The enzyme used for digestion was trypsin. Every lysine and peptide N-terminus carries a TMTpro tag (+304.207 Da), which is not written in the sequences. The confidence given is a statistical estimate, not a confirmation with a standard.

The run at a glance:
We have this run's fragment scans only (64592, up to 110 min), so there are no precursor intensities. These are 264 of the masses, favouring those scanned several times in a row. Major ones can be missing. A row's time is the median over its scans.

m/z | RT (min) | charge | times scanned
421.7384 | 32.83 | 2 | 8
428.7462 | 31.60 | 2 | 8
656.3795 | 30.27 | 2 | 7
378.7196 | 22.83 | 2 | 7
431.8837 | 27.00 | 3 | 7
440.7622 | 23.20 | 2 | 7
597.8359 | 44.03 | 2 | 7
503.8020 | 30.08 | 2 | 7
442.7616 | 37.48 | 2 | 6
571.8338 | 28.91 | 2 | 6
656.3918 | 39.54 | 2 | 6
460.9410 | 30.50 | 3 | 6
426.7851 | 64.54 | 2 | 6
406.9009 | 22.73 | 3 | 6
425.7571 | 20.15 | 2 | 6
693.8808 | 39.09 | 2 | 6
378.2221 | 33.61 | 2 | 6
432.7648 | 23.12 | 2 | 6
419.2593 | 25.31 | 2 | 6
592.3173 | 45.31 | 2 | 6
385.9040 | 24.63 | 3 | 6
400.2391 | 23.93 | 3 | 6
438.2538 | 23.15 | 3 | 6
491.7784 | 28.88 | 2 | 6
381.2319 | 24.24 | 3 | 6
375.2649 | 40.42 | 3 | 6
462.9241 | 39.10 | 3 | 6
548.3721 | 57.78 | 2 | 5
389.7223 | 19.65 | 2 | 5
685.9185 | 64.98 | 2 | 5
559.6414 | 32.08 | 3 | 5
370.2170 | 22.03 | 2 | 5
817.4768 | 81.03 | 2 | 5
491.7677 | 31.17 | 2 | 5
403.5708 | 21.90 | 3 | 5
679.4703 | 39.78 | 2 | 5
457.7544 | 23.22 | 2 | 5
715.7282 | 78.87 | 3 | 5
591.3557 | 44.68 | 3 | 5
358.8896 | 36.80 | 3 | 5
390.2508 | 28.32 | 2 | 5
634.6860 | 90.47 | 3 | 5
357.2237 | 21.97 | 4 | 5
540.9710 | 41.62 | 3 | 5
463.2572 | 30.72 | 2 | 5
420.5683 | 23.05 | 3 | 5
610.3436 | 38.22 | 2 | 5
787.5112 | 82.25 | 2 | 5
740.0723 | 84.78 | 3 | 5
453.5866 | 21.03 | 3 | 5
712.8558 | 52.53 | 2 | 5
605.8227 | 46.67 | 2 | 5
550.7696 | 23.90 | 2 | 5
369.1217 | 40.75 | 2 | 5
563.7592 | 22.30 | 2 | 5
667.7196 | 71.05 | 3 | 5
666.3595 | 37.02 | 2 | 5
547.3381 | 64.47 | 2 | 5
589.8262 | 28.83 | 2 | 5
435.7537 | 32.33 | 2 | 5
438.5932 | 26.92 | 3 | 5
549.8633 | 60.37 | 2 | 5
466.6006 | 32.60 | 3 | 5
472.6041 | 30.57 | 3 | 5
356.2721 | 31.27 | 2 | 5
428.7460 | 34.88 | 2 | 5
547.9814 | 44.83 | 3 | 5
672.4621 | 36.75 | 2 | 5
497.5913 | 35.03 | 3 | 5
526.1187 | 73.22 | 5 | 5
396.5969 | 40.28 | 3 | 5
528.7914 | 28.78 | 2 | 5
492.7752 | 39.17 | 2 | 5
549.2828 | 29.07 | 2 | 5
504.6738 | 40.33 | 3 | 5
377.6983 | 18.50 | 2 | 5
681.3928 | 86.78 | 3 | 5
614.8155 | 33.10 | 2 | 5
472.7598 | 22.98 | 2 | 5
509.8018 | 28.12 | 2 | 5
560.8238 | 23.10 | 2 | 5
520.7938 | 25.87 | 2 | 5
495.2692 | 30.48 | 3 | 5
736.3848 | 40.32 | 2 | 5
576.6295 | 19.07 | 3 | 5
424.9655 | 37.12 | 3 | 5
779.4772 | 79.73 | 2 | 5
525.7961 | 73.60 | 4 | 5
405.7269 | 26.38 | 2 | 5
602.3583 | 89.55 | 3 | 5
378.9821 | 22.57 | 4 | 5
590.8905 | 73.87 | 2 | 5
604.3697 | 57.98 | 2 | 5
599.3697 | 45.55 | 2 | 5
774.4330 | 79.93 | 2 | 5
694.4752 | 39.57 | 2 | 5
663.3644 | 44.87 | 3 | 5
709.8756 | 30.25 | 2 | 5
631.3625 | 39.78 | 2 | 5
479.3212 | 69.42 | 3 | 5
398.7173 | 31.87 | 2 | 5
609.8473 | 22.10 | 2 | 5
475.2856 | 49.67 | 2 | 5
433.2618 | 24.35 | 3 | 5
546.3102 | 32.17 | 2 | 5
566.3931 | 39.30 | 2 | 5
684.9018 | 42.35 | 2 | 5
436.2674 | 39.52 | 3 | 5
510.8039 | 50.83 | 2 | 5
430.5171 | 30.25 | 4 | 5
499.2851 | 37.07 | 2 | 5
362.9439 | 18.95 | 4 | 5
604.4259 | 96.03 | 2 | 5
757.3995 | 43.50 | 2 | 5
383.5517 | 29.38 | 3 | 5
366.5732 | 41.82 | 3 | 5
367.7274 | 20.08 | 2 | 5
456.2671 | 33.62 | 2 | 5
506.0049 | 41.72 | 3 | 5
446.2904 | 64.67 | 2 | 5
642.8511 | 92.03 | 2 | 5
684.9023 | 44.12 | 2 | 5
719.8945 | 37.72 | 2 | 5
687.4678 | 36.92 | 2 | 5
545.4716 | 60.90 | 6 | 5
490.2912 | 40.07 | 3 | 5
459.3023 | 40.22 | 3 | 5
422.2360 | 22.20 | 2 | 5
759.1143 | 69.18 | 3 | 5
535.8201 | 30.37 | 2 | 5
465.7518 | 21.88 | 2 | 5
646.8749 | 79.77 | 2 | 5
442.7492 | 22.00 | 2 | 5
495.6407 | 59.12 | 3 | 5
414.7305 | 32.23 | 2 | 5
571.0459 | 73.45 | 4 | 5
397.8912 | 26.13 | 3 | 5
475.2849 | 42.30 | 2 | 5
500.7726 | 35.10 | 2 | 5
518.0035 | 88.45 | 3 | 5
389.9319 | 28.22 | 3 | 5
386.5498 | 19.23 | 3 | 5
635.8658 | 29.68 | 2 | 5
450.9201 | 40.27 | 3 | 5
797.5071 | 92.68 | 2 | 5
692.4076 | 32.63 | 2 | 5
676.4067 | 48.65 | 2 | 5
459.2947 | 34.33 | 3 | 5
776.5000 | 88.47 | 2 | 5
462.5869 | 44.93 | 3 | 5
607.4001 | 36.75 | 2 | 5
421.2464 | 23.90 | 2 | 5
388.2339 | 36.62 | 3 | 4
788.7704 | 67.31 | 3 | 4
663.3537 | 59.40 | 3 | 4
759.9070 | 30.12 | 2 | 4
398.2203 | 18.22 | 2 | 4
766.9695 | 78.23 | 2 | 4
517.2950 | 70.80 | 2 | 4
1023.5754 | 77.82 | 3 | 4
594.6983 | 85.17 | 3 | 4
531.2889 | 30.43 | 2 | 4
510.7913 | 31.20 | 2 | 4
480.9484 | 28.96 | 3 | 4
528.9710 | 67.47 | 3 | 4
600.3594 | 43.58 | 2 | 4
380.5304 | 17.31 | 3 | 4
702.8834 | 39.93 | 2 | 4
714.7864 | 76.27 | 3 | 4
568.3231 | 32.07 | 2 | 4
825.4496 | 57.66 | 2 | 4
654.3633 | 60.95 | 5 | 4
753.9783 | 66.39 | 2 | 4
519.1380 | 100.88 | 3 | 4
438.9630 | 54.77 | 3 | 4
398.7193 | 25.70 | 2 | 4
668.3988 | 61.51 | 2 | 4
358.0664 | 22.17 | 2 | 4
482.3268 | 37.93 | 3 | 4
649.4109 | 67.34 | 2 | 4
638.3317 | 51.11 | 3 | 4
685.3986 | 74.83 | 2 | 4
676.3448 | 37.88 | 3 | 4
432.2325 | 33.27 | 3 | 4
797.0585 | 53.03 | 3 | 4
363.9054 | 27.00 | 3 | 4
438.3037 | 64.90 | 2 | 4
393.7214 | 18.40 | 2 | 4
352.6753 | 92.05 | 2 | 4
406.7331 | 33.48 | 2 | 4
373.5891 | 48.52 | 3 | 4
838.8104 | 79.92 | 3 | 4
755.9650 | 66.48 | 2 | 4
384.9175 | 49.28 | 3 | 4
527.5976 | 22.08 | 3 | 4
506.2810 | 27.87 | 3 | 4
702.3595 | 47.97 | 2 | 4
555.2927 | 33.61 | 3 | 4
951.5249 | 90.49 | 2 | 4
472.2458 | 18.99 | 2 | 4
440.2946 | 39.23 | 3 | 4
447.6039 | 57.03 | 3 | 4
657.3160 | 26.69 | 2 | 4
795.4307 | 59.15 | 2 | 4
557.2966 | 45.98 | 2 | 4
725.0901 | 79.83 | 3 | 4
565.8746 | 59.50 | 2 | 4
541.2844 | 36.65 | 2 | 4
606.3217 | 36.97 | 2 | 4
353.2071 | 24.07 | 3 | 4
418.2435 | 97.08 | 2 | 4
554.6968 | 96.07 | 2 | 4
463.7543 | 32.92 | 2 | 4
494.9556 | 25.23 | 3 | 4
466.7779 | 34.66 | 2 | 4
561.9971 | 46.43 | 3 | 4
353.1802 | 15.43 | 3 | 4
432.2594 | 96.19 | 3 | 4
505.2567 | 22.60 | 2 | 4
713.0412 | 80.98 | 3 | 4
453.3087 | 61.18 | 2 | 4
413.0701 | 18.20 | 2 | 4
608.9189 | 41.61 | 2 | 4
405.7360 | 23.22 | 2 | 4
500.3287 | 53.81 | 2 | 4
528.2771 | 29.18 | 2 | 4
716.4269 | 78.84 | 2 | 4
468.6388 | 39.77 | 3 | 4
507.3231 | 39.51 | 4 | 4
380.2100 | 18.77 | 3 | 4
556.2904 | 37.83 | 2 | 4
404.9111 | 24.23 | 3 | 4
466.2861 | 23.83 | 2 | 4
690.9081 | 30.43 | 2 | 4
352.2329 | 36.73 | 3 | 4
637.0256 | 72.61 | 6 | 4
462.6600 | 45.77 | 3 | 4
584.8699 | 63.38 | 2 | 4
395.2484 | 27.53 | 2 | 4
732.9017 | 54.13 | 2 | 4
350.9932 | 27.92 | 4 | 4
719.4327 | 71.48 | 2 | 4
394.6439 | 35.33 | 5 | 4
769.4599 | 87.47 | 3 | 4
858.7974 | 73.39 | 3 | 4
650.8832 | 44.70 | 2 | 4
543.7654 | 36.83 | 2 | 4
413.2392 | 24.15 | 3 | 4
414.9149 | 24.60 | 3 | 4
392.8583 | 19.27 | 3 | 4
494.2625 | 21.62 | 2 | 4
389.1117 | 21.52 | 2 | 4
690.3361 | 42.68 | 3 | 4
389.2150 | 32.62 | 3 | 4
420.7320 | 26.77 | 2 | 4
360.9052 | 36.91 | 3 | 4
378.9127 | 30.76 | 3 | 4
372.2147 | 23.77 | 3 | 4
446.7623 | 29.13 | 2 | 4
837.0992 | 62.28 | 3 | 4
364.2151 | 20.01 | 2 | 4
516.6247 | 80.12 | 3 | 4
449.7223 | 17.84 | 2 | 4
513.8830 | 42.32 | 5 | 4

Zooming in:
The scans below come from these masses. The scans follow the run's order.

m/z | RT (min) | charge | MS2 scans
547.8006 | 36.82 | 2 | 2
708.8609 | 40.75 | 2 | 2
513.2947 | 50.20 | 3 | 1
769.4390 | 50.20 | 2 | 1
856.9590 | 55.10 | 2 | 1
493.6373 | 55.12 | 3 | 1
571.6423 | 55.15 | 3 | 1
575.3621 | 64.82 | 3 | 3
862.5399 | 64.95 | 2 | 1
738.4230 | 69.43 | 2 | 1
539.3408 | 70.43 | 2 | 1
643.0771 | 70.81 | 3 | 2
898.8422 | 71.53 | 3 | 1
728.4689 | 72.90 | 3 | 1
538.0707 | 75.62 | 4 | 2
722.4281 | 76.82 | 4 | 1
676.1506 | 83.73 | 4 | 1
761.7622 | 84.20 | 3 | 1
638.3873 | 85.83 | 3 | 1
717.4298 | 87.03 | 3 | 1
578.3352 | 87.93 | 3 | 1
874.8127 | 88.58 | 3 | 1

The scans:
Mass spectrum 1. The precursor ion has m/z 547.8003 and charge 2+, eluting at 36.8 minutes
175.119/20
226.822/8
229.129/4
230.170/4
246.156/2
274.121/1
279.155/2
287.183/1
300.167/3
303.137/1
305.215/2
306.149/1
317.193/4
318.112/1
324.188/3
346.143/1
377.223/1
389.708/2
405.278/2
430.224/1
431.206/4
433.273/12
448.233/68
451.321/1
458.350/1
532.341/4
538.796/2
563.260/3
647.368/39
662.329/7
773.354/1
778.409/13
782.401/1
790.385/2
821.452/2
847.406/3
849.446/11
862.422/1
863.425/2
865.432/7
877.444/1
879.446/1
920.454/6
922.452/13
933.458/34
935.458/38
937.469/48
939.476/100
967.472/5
Ions assigned: 175.119 [y1+]; 246.156 [y2+]; 317.193 [y3+]; 448.233 [y4+]; 563.260 [y5+]; 662.329 [y6+]; 433.273 [b1+]; 532.341 [b2+]; 647.368 [b3+]; 778.409 [b4+]; 849.446 [b5+]; 229.129 [y2-NH3+]; 300.167 [y3-NH3+]; 430.224 [y4-H2O+]; 431.206 [y4-NH3+]; 405.278 [a1+]; 821.452 [a5+]; 538.796 [prec-H2O++]; 274.121 [internal-MAA]; 318.112 [internal-DMA]; 346.143 [internal-VDM]; 305.215 [tag ion]
Best match: QVDMAAR [0.99]

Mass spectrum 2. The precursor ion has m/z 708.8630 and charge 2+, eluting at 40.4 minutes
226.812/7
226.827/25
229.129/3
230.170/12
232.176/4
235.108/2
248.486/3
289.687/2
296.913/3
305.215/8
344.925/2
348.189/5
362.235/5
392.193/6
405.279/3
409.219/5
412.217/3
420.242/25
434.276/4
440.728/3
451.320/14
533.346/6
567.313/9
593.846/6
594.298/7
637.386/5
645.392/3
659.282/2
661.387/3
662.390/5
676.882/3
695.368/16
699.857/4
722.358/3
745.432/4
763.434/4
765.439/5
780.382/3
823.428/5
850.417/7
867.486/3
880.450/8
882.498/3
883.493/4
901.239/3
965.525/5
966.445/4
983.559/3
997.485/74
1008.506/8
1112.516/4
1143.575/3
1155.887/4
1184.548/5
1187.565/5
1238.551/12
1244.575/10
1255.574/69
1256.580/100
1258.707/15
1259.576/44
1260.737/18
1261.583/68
Ions assigned: 409.219 [y3+]; 594.298 [y5+]; 722.358 [y6+]; 850.417 [y7+]; 997.485 [y8+]; 420.242 [b1+]; 567.313 [b2+]; 695.368 [b3+]; 823.428 [b4+]; 880.450 [b5+]; 1008.506 [b6+]; 229.129 [y2-NH3+]; 392.193 [y3-NH3+]; 699.857 [prec-H2O++]; 305.215 [tag ion]
Best match: DFQQGQYAR [0.99]

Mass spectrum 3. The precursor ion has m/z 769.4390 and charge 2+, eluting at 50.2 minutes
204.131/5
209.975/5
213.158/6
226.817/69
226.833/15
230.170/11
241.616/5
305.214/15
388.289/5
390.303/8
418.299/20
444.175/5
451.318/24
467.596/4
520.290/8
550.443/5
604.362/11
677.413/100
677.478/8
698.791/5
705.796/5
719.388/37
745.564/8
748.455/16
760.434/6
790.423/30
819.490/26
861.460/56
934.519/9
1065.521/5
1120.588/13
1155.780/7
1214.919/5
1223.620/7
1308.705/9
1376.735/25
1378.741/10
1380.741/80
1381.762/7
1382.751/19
Ions assigned: 451.318 [y1+]; 677.413 [y3+]; 748.455 [y4+]; 819.490 [y5+]; 934.519 [y6+]; 1120.588 [y8+]; 418.299 [b1+]; 604.362 [b3+]; 719.388 [b4+]; 790.423 [b5+]; 861.460 [b6+]; 390.303 [a1+]; 760.434 [prec-H2O++]; 305.214 [tag ion]
Best match: LGQ(deam)DAAPEK [0.98]

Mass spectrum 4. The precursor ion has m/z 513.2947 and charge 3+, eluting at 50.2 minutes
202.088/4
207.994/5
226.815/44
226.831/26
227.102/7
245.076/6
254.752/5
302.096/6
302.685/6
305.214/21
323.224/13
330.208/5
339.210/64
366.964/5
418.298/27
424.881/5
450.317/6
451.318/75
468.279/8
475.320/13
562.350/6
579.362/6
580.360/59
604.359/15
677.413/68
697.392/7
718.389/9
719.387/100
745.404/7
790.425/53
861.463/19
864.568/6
The same neutral mass as scan 3, at another charge and at about the same time. Shared peaks include scan 3's b1+, b3+, b4+, b5+, b6+, y1+ and y3+.
Ions assigned: 451.318 [y1+]; 580.360 [y2+]; 677.413 [y3+]; 339.210 [y3++]; 418.298 [b1+]; 475.320 [b2+]; 604.359 [b3+]; 719.387 [b4+]; 790.425 [b5+]; 861.463 [b6+]; 562.350 [y2-H2O+]; 330.208 [y3-H2O++]; 227.102 [internal-PE]; 245.076 [internal-Q(deam)D]; 302.096 [internal-GQ(deam)D]; 305.214 [tag ion]
Best match: LGQ(deam)DAAPEK [0.99]

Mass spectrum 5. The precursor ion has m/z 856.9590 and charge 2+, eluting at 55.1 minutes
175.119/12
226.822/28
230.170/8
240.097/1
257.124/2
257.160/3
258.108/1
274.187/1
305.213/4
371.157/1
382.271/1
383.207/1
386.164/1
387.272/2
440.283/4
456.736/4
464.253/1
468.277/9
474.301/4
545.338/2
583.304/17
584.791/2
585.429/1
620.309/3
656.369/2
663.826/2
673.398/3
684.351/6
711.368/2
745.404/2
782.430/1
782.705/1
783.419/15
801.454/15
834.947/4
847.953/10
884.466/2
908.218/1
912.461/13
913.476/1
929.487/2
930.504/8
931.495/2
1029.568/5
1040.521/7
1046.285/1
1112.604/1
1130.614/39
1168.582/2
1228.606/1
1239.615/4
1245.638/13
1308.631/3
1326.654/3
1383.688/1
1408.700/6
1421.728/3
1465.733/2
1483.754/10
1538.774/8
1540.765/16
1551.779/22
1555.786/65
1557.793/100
Ions assigned: 175.119 [y1+]; 274.187 [y2+]; 387.272 [y3+]; 474.301 [y4+]; 545.338 [y5+]; 673.398 [y6+]; 801.454 [y7+]; 930.504 [y8+]; 1029.568 [y9+]; 1130.614 [y10+]; 1245.638 [y11+]; 468.277 [b1+]; 583.304 [b2+]; 684.351 [b3+]; 783.419 [b4+]; 912.461 [b5+]; 1040.521 [b6+]; 1168.582 [b7+]; 1239.615 [b8+]; 1326.654 [b9+]; 257.160 [y2-NH3+]; 913.476 [y8-NH3+]; 1112.604 [y10-H2O+]; 1228.606 [y11-NH3+]; 1308.631 [b9-H2O+]; 1421.728 [b10-H2O+]; 440.283 [a1+]; 884.466 [a5+]; 847.953 [prec-H2O++]; 240.097 [internal-EQ-H2O]; 257.124 [internal-QQ]; 258.108 [internal-EQ]; 386.164 [internal-EQQ]; 305.213 [tag ion]
Best match: YDTVEQQASIVR [0.99]

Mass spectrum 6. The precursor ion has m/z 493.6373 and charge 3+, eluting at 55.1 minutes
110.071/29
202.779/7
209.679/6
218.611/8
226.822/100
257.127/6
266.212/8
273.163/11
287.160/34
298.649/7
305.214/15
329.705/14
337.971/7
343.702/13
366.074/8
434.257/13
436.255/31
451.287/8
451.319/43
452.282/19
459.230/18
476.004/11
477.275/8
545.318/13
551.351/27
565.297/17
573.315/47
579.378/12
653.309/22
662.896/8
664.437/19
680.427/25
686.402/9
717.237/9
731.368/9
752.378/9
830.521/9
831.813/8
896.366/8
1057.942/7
Ions assigned: 451.319 [y1+]; 579.378 [y2+]; 680.427 [y3+]; 436.255 [b1+]; 573.315 [b2+]; 287.160 [b2++]; 686.402 [b3+]; 343.702 [b3++]; 545.318 [a2+]; 110.071 [Imm-H]; 305.214 [tag ion]
Best match: MHLITQK [0.98]

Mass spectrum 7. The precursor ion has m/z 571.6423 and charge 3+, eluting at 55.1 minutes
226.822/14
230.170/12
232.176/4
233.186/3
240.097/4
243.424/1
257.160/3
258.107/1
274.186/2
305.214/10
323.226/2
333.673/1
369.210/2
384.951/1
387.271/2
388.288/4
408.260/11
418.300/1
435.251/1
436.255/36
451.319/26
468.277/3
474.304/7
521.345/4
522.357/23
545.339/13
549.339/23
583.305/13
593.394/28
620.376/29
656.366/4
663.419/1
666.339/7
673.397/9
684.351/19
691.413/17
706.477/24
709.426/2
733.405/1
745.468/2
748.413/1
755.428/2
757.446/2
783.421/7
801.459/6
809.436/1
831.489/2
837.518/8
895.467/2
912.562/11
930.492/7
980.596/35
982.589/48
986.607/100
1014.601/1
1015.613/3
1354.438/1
The same neutral mass as scan 5, in a different charge state and at about the same time. The peaks in common include scan 5's b4+, y2+, y3+, y4+, y5+, y6+, y7+ and y8+.
Ions assigned: 274.186 [y2+]; 387.271 [y3+]; 474.304 [y4+]; 545.339 [y5+]; 673.397 [y6+]; 801.459 [y7+]; 930.492 [y8+]; 468.277 [b1+]; 583.305 [b2+]; 684.351 [b3+]; 783.421 [b4+]; 257.160 [y2-NH3+]; 666.339 [b3-H2O+]; 755.428 [a4+]; 305.214 [tag ion]
Best match: YDTVEQQASIVR [0.99]

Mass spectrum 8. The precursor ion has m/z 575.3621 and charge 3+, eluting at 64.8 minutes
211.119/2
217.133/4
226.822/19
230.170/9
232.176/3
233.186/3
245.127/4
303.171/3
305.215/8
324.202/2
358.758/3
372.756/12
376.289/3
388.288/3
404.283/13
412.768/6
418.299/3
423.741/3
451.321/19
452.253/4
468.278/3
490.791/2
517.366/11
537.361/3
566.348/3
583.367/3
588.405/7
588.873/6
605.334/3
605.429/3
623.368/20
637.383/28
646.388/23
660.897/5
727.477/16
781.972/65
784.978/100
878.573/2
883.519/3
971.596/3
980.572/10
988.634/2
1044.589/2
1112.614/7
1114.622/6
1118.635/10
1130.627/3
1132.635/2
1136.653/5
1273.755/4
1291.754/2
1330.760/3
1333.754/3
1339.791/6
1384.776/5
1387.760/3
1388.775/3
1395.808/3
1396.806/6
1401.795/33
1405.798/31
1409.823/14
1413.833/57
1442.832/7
Ions assigned: 451.321 [y1+]; 566.348 [y2+]; 623.368 [y3+]; 883.519 [y5+]; 980.572 [y6+]; 490.791 [y6++]; 660.897 [y9++]; 404.283 [b1+]; 517.366 [b2+]; 588.405 [b3+]; 372.756 [b4++]; 988.634 [b6+]; 1273.755 [b9+]; 637.383 [b9++]; 727.477 [b4-NH3+]; 412.768 [b5-NH3++]; 971.596 [b6-NH3+]; 376.289 [a1+]; 305.215 [tag ion]
Best match: VIARPFIGDK [0.99]

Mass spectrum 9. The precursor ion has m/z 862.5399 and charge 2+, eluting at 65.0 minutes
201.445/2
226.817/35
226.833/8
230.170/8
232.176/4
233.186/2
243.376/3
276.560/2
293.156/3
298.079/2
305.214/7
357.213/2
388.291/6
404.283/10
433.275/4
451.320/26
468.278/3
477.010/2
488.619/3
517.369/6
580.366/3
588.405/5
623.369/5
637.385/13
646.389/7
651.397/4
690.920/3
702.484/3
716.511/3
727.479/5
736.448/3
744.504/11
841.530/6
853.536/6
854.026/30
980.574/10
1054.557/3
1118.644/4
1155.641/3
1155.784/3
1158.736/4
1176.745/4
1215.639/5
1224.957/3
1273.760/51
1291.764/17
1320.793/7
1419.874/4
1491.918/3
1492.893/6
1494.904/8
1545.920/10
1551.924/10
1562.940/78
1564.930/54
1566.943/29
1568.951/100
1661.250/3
The same neutral mass as scan 8, in a different charge state and at about the same time. Recurring here: that scan's b1+, b2+, b3+, b9+, b9++, y1+, y3+ and y6+.
Ions assigned: 451.320 [y1+]; 623.369 [y3+]; 736.448 [y4+]; 980.574 [y6+]; 1320.793 [y9+]; 404.283 [b1+]; 517.369 [b2+]; 588.405 [b3+]; 744.504 [b4+]; 1158.736 [b8+]; 1273.760 [b9+]; 637.385 [b9++]; 727.479 [b4-NH3+]; 716.511 [a4+]; 853.536 [prec-H2O++]; 854.026 [prec-NH3++]; 305.214 [tag ion]
Best match: VIARPFIGDK [0.99]

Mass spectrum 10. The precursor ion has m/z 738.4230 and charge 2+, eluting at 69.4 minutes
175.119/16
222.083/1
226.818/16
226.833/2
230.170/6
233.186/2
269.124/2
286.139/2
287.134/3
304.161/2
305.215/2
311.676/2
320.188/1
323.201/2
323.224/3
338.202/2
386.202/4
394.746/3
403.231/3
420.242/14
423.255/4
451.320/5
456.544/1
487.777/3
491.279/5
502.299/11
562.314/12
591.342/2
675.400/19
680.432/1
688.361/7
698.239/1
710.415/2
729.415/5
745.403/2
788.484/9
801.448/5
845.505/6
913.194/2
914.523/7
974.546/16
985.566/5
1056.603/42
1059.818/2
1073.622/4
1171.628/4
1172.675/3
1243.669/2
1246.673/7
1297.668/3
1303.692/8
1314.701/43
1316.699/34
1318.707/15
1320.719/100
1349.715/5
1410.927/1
Ions assigned: 175.119 [y1+]; 304.161 [y2+]; 403.231 [y3+]; 502.299 [y4+]; 688.361 [y6+]; 801.448 [y7+]; 914.523 [y8+]; 985.566 [y9+]; 1056.603 [y10+]; 420.242 [b1+]; 491.279 [b2+]; 562.314 [b3+]; 675.400 [b4+]; 788.484 [b5+]; 845.505 [b6+]; 974.546 [b7+]; 1073.622 [b8+]; 1172.675 [b9+]; 287.134 [y2-NH3+]; 386.202 [y3-NH3+]; 729.415 [prec-H2O++]; 286.139 [internal-GEV]; 305.215 [tag ion]
Best match: DAALIGEVVER [0.99]

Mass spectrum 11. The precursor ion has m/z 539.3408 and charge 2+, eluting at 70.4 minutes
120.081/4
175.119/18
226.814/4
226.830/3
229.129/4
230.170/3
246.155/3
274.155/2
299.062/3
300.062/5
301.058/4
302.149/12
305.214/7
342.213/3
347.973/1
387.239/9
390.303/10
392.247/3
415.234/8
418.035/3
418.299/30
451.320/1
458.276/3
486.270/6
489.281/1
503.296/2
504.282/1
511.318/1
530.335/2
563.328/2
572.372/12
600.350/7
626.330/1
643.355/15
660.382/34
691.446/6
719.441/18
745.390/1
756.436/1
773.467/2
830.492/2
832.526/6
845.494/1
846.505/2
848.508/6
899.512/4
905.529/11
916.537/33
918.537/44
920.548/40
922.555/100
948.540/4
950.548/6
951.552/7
Ions assigned: 175.119 [y1+]; 246.155 [y2+]; 563.328 [y5+]; 660.382 [y6+]; 418.299 [b1+]; 572.372 [b3+]; 719.441 [b4+]; 832.526 [b5+]; 229.129 [y2-NH3+]; 342.213 [y3-NH3+]; 489.281 [y4-NH3+]; 643.355 [y6-NH3+]; 390.303 [a1+]; 691.446 [a4+]; 530.335 [prec-H2O++]; 302.149 [internal-PGF]; 415.234 [internal-PGFI]; 486.270 [internal-PGFIA]; 120.081 [Imm-F]; 305.214 [tag ion]
Best match: LPGFIAR [0.99]

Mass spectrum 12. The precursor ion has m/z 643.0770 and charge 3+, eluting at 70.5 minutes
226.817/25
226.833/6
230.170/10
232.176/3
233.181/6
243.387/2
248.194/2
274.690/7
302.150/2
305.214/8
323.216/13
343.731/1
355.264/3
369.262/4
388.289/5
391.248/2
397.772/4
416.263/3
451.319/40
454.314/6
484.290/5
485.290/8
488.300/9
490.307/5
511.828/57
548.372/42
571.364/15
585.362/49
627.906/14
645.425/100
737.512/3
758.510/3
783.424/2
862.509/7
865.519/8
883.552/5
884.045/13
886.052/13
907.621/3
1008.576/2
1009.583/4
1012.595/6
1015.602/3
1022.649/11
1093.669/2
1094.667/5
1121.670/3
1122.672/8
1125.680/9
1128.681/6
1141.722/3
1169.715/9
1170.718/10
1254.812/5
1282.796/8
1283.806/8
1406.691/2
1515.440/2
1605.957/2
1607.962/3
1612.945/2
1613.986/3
Ions assigned: 451.319 [y1+]; 548.372 [y2+]; 274.690 [y2++]; 645.425 [y3+]; 323.216 [y3++]; 758.510 [y4+]; 737.512 [b1+]; 369.262 [b1++]; 397.772 [b2++]; 907.621 [b3+]; 454.314 [b3++]; 1022.649 [b4+]; 511.828 [b4++]; 1169.715 [b5+]; 585.362 [b5++]; 1282.796 [b6+]; 1141.722 [a5+]; 1254.812 [a6+]; 305.214 [tag ion]; 1170.718 [b5+ isotope]; 1283.806 [b6+ isotope]
Best match: KGLDFIPPK [0.99]

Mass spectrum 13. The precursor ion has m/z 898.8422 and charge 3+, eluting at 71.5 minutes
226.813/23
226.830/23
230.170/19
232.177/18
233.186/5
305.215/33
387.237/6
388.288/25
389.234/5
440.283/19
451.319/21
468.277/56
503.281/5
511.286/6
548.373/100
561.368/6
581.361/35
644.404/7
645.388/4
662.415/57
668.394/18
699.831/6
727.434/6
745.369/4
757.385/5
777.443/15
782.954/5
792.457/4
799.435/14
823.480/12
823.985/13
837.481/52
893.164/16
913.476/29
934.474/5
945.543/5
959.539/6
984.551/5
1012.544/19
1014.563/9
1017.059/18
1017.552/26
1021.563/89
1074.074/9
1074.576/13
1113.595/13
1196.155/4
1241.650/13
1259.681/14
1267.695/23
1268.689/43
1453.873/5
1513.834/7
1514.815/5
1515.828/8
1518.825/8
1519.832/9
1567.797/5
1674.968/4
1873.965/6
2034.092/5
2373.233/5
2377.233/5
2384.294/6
Ions assigned: 451.319 [y1+]; 548.373 [y2+]; 662.415 [y3+]; 777.443 [y4+]; 1021.563 [y6+]; 511.286 [y6++]; 1453.873 [y7+]; 727.434 [y7++]; 468.277 [b1+]; 581.361 [b2+]; 668.394 [b3+]; 799.435 [b4+]; 913.476 [b5+]; 1012.544 [b6+]; 1113.595 [b7+]; 1241.650 [b8+]; 837.481 [b9++]; 959.539 [b11++]; 1017.059 [b12++]; 1074.074 [b13++]; 644.404 [y3-H2O+]; 645.388 [y3-NH3+]; 782.954 [y8-NH3++]; 440.283 [a1+]; 984.551 [a6+]; 893.164 [prec-NH3+++]; 561.368 [internal-QK]; 792.457 [internal-KPFD]; 305.215 [tag ion]; 1074.576 [b13++ isotope]
Best match: YISMNVTQKPFDNPK [0.99]

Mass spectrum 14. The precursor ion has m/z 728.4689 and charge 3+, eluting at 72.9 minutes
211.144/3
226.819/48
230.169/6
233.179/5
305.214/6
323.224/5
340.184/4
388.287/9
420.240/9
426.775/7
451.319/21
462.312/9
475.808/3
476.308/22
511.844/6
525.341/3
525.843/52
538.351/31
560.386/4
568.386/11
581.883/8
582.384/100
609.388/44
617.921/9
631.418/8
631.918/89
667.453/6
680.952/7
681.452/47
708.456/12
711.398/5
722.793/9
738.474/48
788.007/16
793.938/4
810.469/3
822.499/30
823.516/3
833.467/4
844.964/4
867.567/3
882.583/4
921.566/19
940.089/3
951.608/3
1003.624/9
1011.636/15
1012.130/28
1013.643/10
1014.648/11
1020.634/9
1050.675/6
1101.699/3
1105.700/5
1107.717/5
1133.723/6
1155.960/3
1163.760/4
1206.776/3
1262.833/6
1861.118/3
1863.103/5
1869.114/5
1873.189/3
Ions assigned: 451.319 [y1+]; 538.351 [y2+]; 609.388 [y3+]; 708.456 [y4+]; 822.499 [y5+]; 921.566 [y6+]; 1020.634 [y7+]; 1133.723 [y8+]; 882.583 [y11++]; 420.240 [b1+]; 426.775 [b2++]; 951.608 [b3+]; 476.308 [b3++]; 1050.675 [b4+]; 525.843 [b4++]; 1163.760 [b5+]; 582.384 [b5++]; 1262.833 [b6+]; 631.918 [b6++]; 681.452 [b7++]; 738.474 [b8++]; 788.007 [b9++]; 722.793 [prec-NH3+++]; 305.214 [tag ion]
Best match: DKVVLVVNVASK [0.99]

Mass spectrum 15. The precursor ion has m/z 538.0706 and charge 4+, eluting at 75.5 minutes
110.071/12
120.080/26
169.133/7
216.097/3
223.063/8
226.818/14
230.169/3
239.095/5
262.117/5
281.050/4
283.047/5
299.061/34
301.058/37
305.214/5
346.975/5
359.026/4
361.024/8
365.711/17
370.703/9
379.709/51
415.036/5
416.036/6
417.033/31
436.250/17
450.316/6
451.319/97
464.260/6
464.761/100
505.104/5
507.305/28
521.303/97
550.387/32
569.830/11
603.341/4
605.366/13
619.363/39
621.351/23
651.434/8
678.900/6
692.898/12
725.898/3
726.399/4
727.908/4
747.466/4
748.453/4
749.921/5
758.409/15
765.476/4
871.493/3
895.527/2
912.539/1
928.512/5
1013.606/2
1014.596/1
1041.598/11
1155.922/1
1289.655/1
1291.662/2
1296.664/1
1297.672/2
Ions assigned: 451.319 [y1+]; 550.387 [y2+]; 651.434 [y3+]; 765.476 [y4+]; 912.539 [y5+]; 621.351 [b4+]; 758.409 [b5+]; 379.709 [b5++]; 871.493 [b6+]; 436.250 [b6++]; 928.512 [b7+]; 464.761 [b7++]; 1041.598 [b8+]; 521.303 [b8++]; 569.830 [b9++]; 619.363 [b10++]; 692.898 [b11++]; 749.921 [b12++]; 747.466 [y4-H2O+]; 748.453 [y4-NH3+]; 603.341 [b4-H2O+]; 370.703 [b5-H2O++]; 1013.606 [a8+]; 216.097 [internal-NT]; 262.117 [internal-FN]; 110.071 [Imm-H]; 120.080 [Imm-F]; 305.214 [tag ion]
Best match: GGTTHIGLPVFNTVK [0.99]

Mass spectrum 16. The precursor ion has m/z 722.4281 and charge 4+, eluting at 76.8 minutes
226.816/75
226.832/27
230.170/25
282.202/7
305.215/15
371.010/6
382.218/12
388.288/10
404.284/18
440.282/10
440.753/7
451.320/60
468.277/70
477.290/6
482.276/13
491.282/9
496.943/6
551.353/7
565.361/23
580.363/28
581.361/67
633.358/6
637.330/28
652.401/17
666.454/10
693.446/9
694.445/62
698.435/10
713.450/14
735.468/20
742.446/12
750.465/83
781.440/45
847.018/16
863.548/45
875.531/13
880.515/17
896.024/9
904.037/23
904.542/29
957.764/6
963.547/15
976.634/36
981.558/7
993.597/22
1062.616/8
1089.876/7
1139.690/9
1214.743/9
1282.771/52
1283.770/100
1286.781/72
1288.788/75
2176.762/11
Ions assigned: 451.320 [y1+]; 565.361 [y2+]; 735.468 [y4+]; 698.435 [y7++]; 847.018 [y10++]; 875.531 [y11++]; 904.037 [y12++]; 404.284 [b1+]; 551.353 [b2+]; 652.401 [b3+]; 781.440 [b4+]; 880.515 [b5+]; 981.558 [b6+]; 963.547 [b6-H2O+]; 1062.616 [b7-H2O+]; 305.215 [tag ion]; 904.542 [y12++ isotope]
Best match: VFTEVTVGGPLSNNKGINK [0.99]

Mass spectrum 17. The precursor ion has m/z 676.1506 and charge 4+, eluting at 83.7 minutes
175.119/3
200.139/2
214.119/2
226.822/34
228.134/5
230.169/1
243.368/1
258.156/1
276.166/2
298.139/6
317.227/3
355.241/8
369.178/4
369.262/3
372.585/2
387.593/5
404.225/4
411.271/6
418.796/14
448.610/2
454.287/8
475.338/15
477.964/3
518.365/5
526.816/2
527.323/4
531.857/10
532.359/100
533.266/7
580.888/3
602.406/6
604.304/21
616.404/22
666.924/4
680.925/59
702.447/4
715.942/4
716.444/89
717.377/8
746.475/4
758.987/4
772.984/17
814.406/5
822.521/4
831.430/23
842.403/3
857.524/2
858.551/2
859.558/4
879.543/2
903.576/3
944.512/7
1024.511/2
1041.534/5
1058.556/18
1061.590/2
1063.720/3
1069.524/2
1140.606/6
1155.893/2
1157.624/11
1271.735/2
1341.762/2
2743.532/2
Ions assigned: 175.119 [y1+]; 276.166 [y2+]; 404.225 [y3+]; 533.266 [y4+]; 604.304 [y5+]; 831.430 [y7+]; 944.512 [y8+]; 1058.556 [y9+]; 1157.624 [y10+]; 369.262 [b1++]; 418.796 [b2++]; 475.338 [b3++]; 1063.720 [b4+]; 532.359 [b4++]; 580.888 [b5++]; 616.404 [b6++]; 680.925 [b7++]; 716.444 [b8++]; 772.984 [b9++]; 822.521 [b10++]; 879.543 [b11++]; 258.156 [y2-H2O+]; 814.406 [y7-NH3+]; 1041.534 [y9-NH3+]; 1140.606 [y10-NH3+]; 200.139 [internal-IN-CO]; 214.119 [internal-VN]; 228.134 [internal-IN]; 298.139 [internal-PAE]; 369.178 [internal-PAEA]
Best match: KVINPAEAIVNLNLAEQTR [0.99]

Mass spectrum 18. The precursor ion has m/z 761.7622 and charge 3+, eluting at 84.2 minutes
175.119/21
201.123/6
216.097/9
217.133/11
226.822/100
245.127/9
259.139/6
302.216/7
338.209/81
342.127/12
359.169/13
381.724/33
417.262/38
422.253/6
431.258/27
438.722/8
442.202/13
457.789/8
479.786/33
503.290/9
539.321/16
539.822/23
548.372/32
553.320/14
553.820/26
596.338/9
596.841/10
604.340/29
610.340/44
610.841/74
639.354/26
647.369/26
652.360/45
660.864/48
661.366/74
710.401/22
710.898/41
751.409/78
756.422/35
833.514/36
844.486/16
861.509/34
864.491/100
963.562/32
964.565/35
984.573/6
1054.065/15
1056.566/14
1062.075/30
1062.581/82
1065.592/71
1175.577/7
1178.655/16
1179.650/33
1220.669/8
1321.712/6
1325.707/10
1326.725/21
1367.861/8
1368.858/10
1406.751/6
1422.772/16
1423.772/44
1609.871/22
Ions assigned: 175.119 [y1+]; 503.290 [y4+]; 604.340 [y5+]; 751.409 [y6+]; 864.491 [y7+]; 963.562 [y8+]; 1178.655 [y10+]; 1422.772 [y12+]; 338.209 [b3++]; 381.724 [b4++]; 861.509 [b5+]; 431.258 [b5++]; 479.786 [b6++]; 553.320 [b7++]; 610.340 [b8++]; 660.864 [b9++]; 710.401 [b10++]; 259.139 [y2-NH3+]; 844.486 [b5-NH3+]; 422.253 [b5-H2O++]; 833.514 [a5+]; 201.123 [internal-TV]; 216.097 [internal-NT]; 217.133 [internal-PF-CO]; 245.127 [internal-PF]; 359.169 [internal-PFN]; 661.366 [b9++ isotope]; 964.565 [y8+ isotope]
Best match: RVDSVPFNTVIFTNLTR [0.99]

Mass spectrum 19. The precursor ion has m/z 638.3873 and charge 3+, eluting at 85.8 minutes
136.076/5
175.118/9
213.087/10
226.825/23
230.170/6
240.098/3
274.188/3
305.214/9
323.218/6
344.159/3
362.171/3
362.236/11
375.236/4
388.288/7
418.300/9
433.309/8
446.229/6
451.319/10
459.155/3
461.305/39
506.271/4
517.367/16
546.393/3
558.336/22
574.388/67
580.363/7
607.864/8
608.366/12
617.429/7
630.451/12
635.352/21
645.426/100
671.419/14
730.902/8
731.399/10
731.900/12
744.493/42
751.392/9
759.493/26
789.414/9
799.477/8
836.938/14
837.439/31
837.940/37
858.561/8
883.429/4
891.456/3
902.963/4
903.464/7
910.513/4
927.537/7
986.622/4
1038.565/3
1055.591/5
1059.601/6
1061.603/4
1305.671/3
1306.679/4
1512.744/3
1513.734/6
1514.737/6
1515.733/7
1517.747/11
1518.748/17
Ions assigned: 175.118 [y1+]; 274.188 [y2+]; 558.336 [y6+]; 671.419 [y7+]; 799.477 [y8+]; 927.537 [y9+]; 1055.591 [y10+]; 418.300 [b1+]; 517.367 [b2+]; 630.451 [b3+]; 759.493 [b4+]; 858.561 [b5+]; 986.622 [b6+]; 910.513 [y9-NH3+]; 1038.565 [y10-NH3+]; 305.214 [tag ion]
Best match: LVLEVQQQLGGGIVR [0.99]
Probable second peptide in the scan: GVLAVMPDMDKFPYTVR (4+, m/z 637.60): 375.236 [y3+]; 461.305 [b2+]; 574.388 [b3+]; 635.352 [y5+]; 645.426 [b4+]; 744.493 [b5+]

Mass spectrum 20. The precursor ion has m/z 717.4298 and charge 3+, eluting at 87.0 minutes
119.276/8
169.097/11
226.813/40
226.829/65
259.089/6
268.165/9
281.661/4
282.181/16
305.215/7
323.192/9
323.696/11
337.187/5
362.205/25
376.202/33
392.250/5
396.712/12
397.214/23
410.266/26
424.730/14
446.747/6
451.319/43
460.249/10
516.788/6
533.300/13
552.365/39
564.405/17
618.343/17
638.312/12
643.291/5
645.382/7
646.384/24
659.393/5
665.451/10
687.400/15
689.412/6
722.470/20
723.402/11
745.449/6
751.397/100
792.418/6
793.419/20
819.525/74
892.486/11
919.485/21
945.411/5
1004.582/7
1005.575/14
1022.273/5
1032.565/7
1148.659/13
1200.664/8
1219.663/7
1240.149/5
Ions assigned: 451.319 [y1+]; 552.365 [y2+]; 665.451 [y3+]; 722.470 [y4+]; 819.525 [y5+]; 410.266 [y5++]; 638.312 [b3+]; 751.397 [b4+]; 919.485 [b6+]; 1032.565 [b7+]; 687.400 [b4-CH4SO+]; 1200.664 [b9-H2O+]; 723.402 [a4+]; 268.165 [internal-GIP]; 282.181 [internal-IPA]; 305.215 [tag ion]
Best match: EM(ox)GIPAIVSIPGLTK [0.99]
Probable second peptide in the scan: GGNLM(ox)VLPLDQMLK (3+, m/z 718.42): 533.300 [b3+]; 564.405 [y2+]; 646.384 [b4+]; 793.419 [b5+]; 892.486 [b6+]; 1005.575 [b7+]; 1148.659 [y7+]

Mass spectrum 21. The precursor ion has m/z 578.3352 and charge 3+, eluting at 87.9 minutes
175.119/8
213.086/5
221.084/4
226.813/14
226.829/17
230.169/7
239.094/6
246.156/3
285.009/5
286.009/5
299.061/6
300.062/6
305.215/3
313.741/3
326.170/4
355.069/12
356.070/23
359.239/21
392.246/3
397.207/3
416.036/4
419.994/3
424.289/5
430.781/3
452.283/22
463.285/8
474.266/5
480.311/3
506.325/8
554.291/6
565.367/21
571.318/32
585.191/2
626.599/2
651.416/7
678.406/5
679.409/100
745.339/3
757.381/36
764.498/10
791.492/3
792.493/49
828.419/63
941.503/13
Ions assigned: 175.119 [y1+]; 246.156 [y2+]; 359.239 [y3+]; 474.266 [y4+]; 571.318 [y5+]; 757.381 [y7+]; 828.419 [y8+]; 941.503 [y9+]; 452.283 [b1+]; 565.367 [b2+]; 679.409 [b3+]; 792.493 [b4+]; 554.291 [y5-NH3+]; 424.289 [a1+]; 651.416 [a3+]; 764.498 [a4+]; 213.086 [internal-PD]; 326.170 [internal-PDI]; 397.207 [internal-PDIA]; 305.215 [tag ion]
Best match: FLNLIAGEPDIAR [0.99]

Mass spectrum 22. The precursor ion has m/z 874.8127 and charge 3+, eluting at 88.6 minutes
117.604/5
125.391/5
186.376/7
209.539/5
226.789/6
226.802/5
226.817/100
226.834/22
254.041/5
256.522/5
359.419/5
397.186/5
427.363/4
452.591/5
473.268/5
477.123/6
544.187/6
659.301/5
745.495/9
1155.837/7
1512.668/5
Ions assigned: none
Best match: no peptide assigned

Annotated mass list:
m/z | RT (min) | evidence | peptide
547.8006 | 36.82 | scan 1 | QVDMAAR
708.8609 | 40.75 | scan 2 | DFQQGQYAR
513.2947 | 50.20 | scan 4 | LGQ(deam)DAAPEK
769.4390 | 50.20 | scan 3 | LGQ(deam)DAAPEK
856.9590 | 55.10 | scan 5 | YDTVEQQASIVR
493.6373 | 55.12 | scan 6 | MHLITQK
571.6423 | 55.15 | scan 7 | YDTVEQQASIVR
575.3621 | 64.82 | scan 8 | VIARPFIGDK
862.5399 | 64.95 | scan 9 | VIARPFIGDK
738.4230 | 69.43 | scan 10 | DAALIGEVVER
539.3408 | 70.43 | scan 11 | LPGFIAR
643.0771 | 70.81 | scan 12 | KGLDFIPPK
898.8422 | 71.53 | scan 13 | YISMNVTQKPFDNPK
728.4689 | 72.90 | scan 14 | DKVVLVVNVASK
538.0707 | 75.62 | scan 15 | GGTTHIGLPVFNTVK
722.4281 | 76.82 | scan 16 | VFTEVTVGGPLSNNKGINK
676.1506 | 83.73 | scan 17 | KVINPAEAIVNLNLAEQTR
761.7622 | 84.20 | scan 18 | RVDSVPFNTVIFTNLTR
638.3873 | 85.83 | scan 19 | LVLEVQQQLGGGIVR
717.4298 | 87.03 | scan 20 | EM(ox)GIPAIVSIPGLTK
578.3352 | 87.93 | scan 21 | FLNLIAGEPDIAR
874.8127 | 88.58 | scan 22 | unlabelled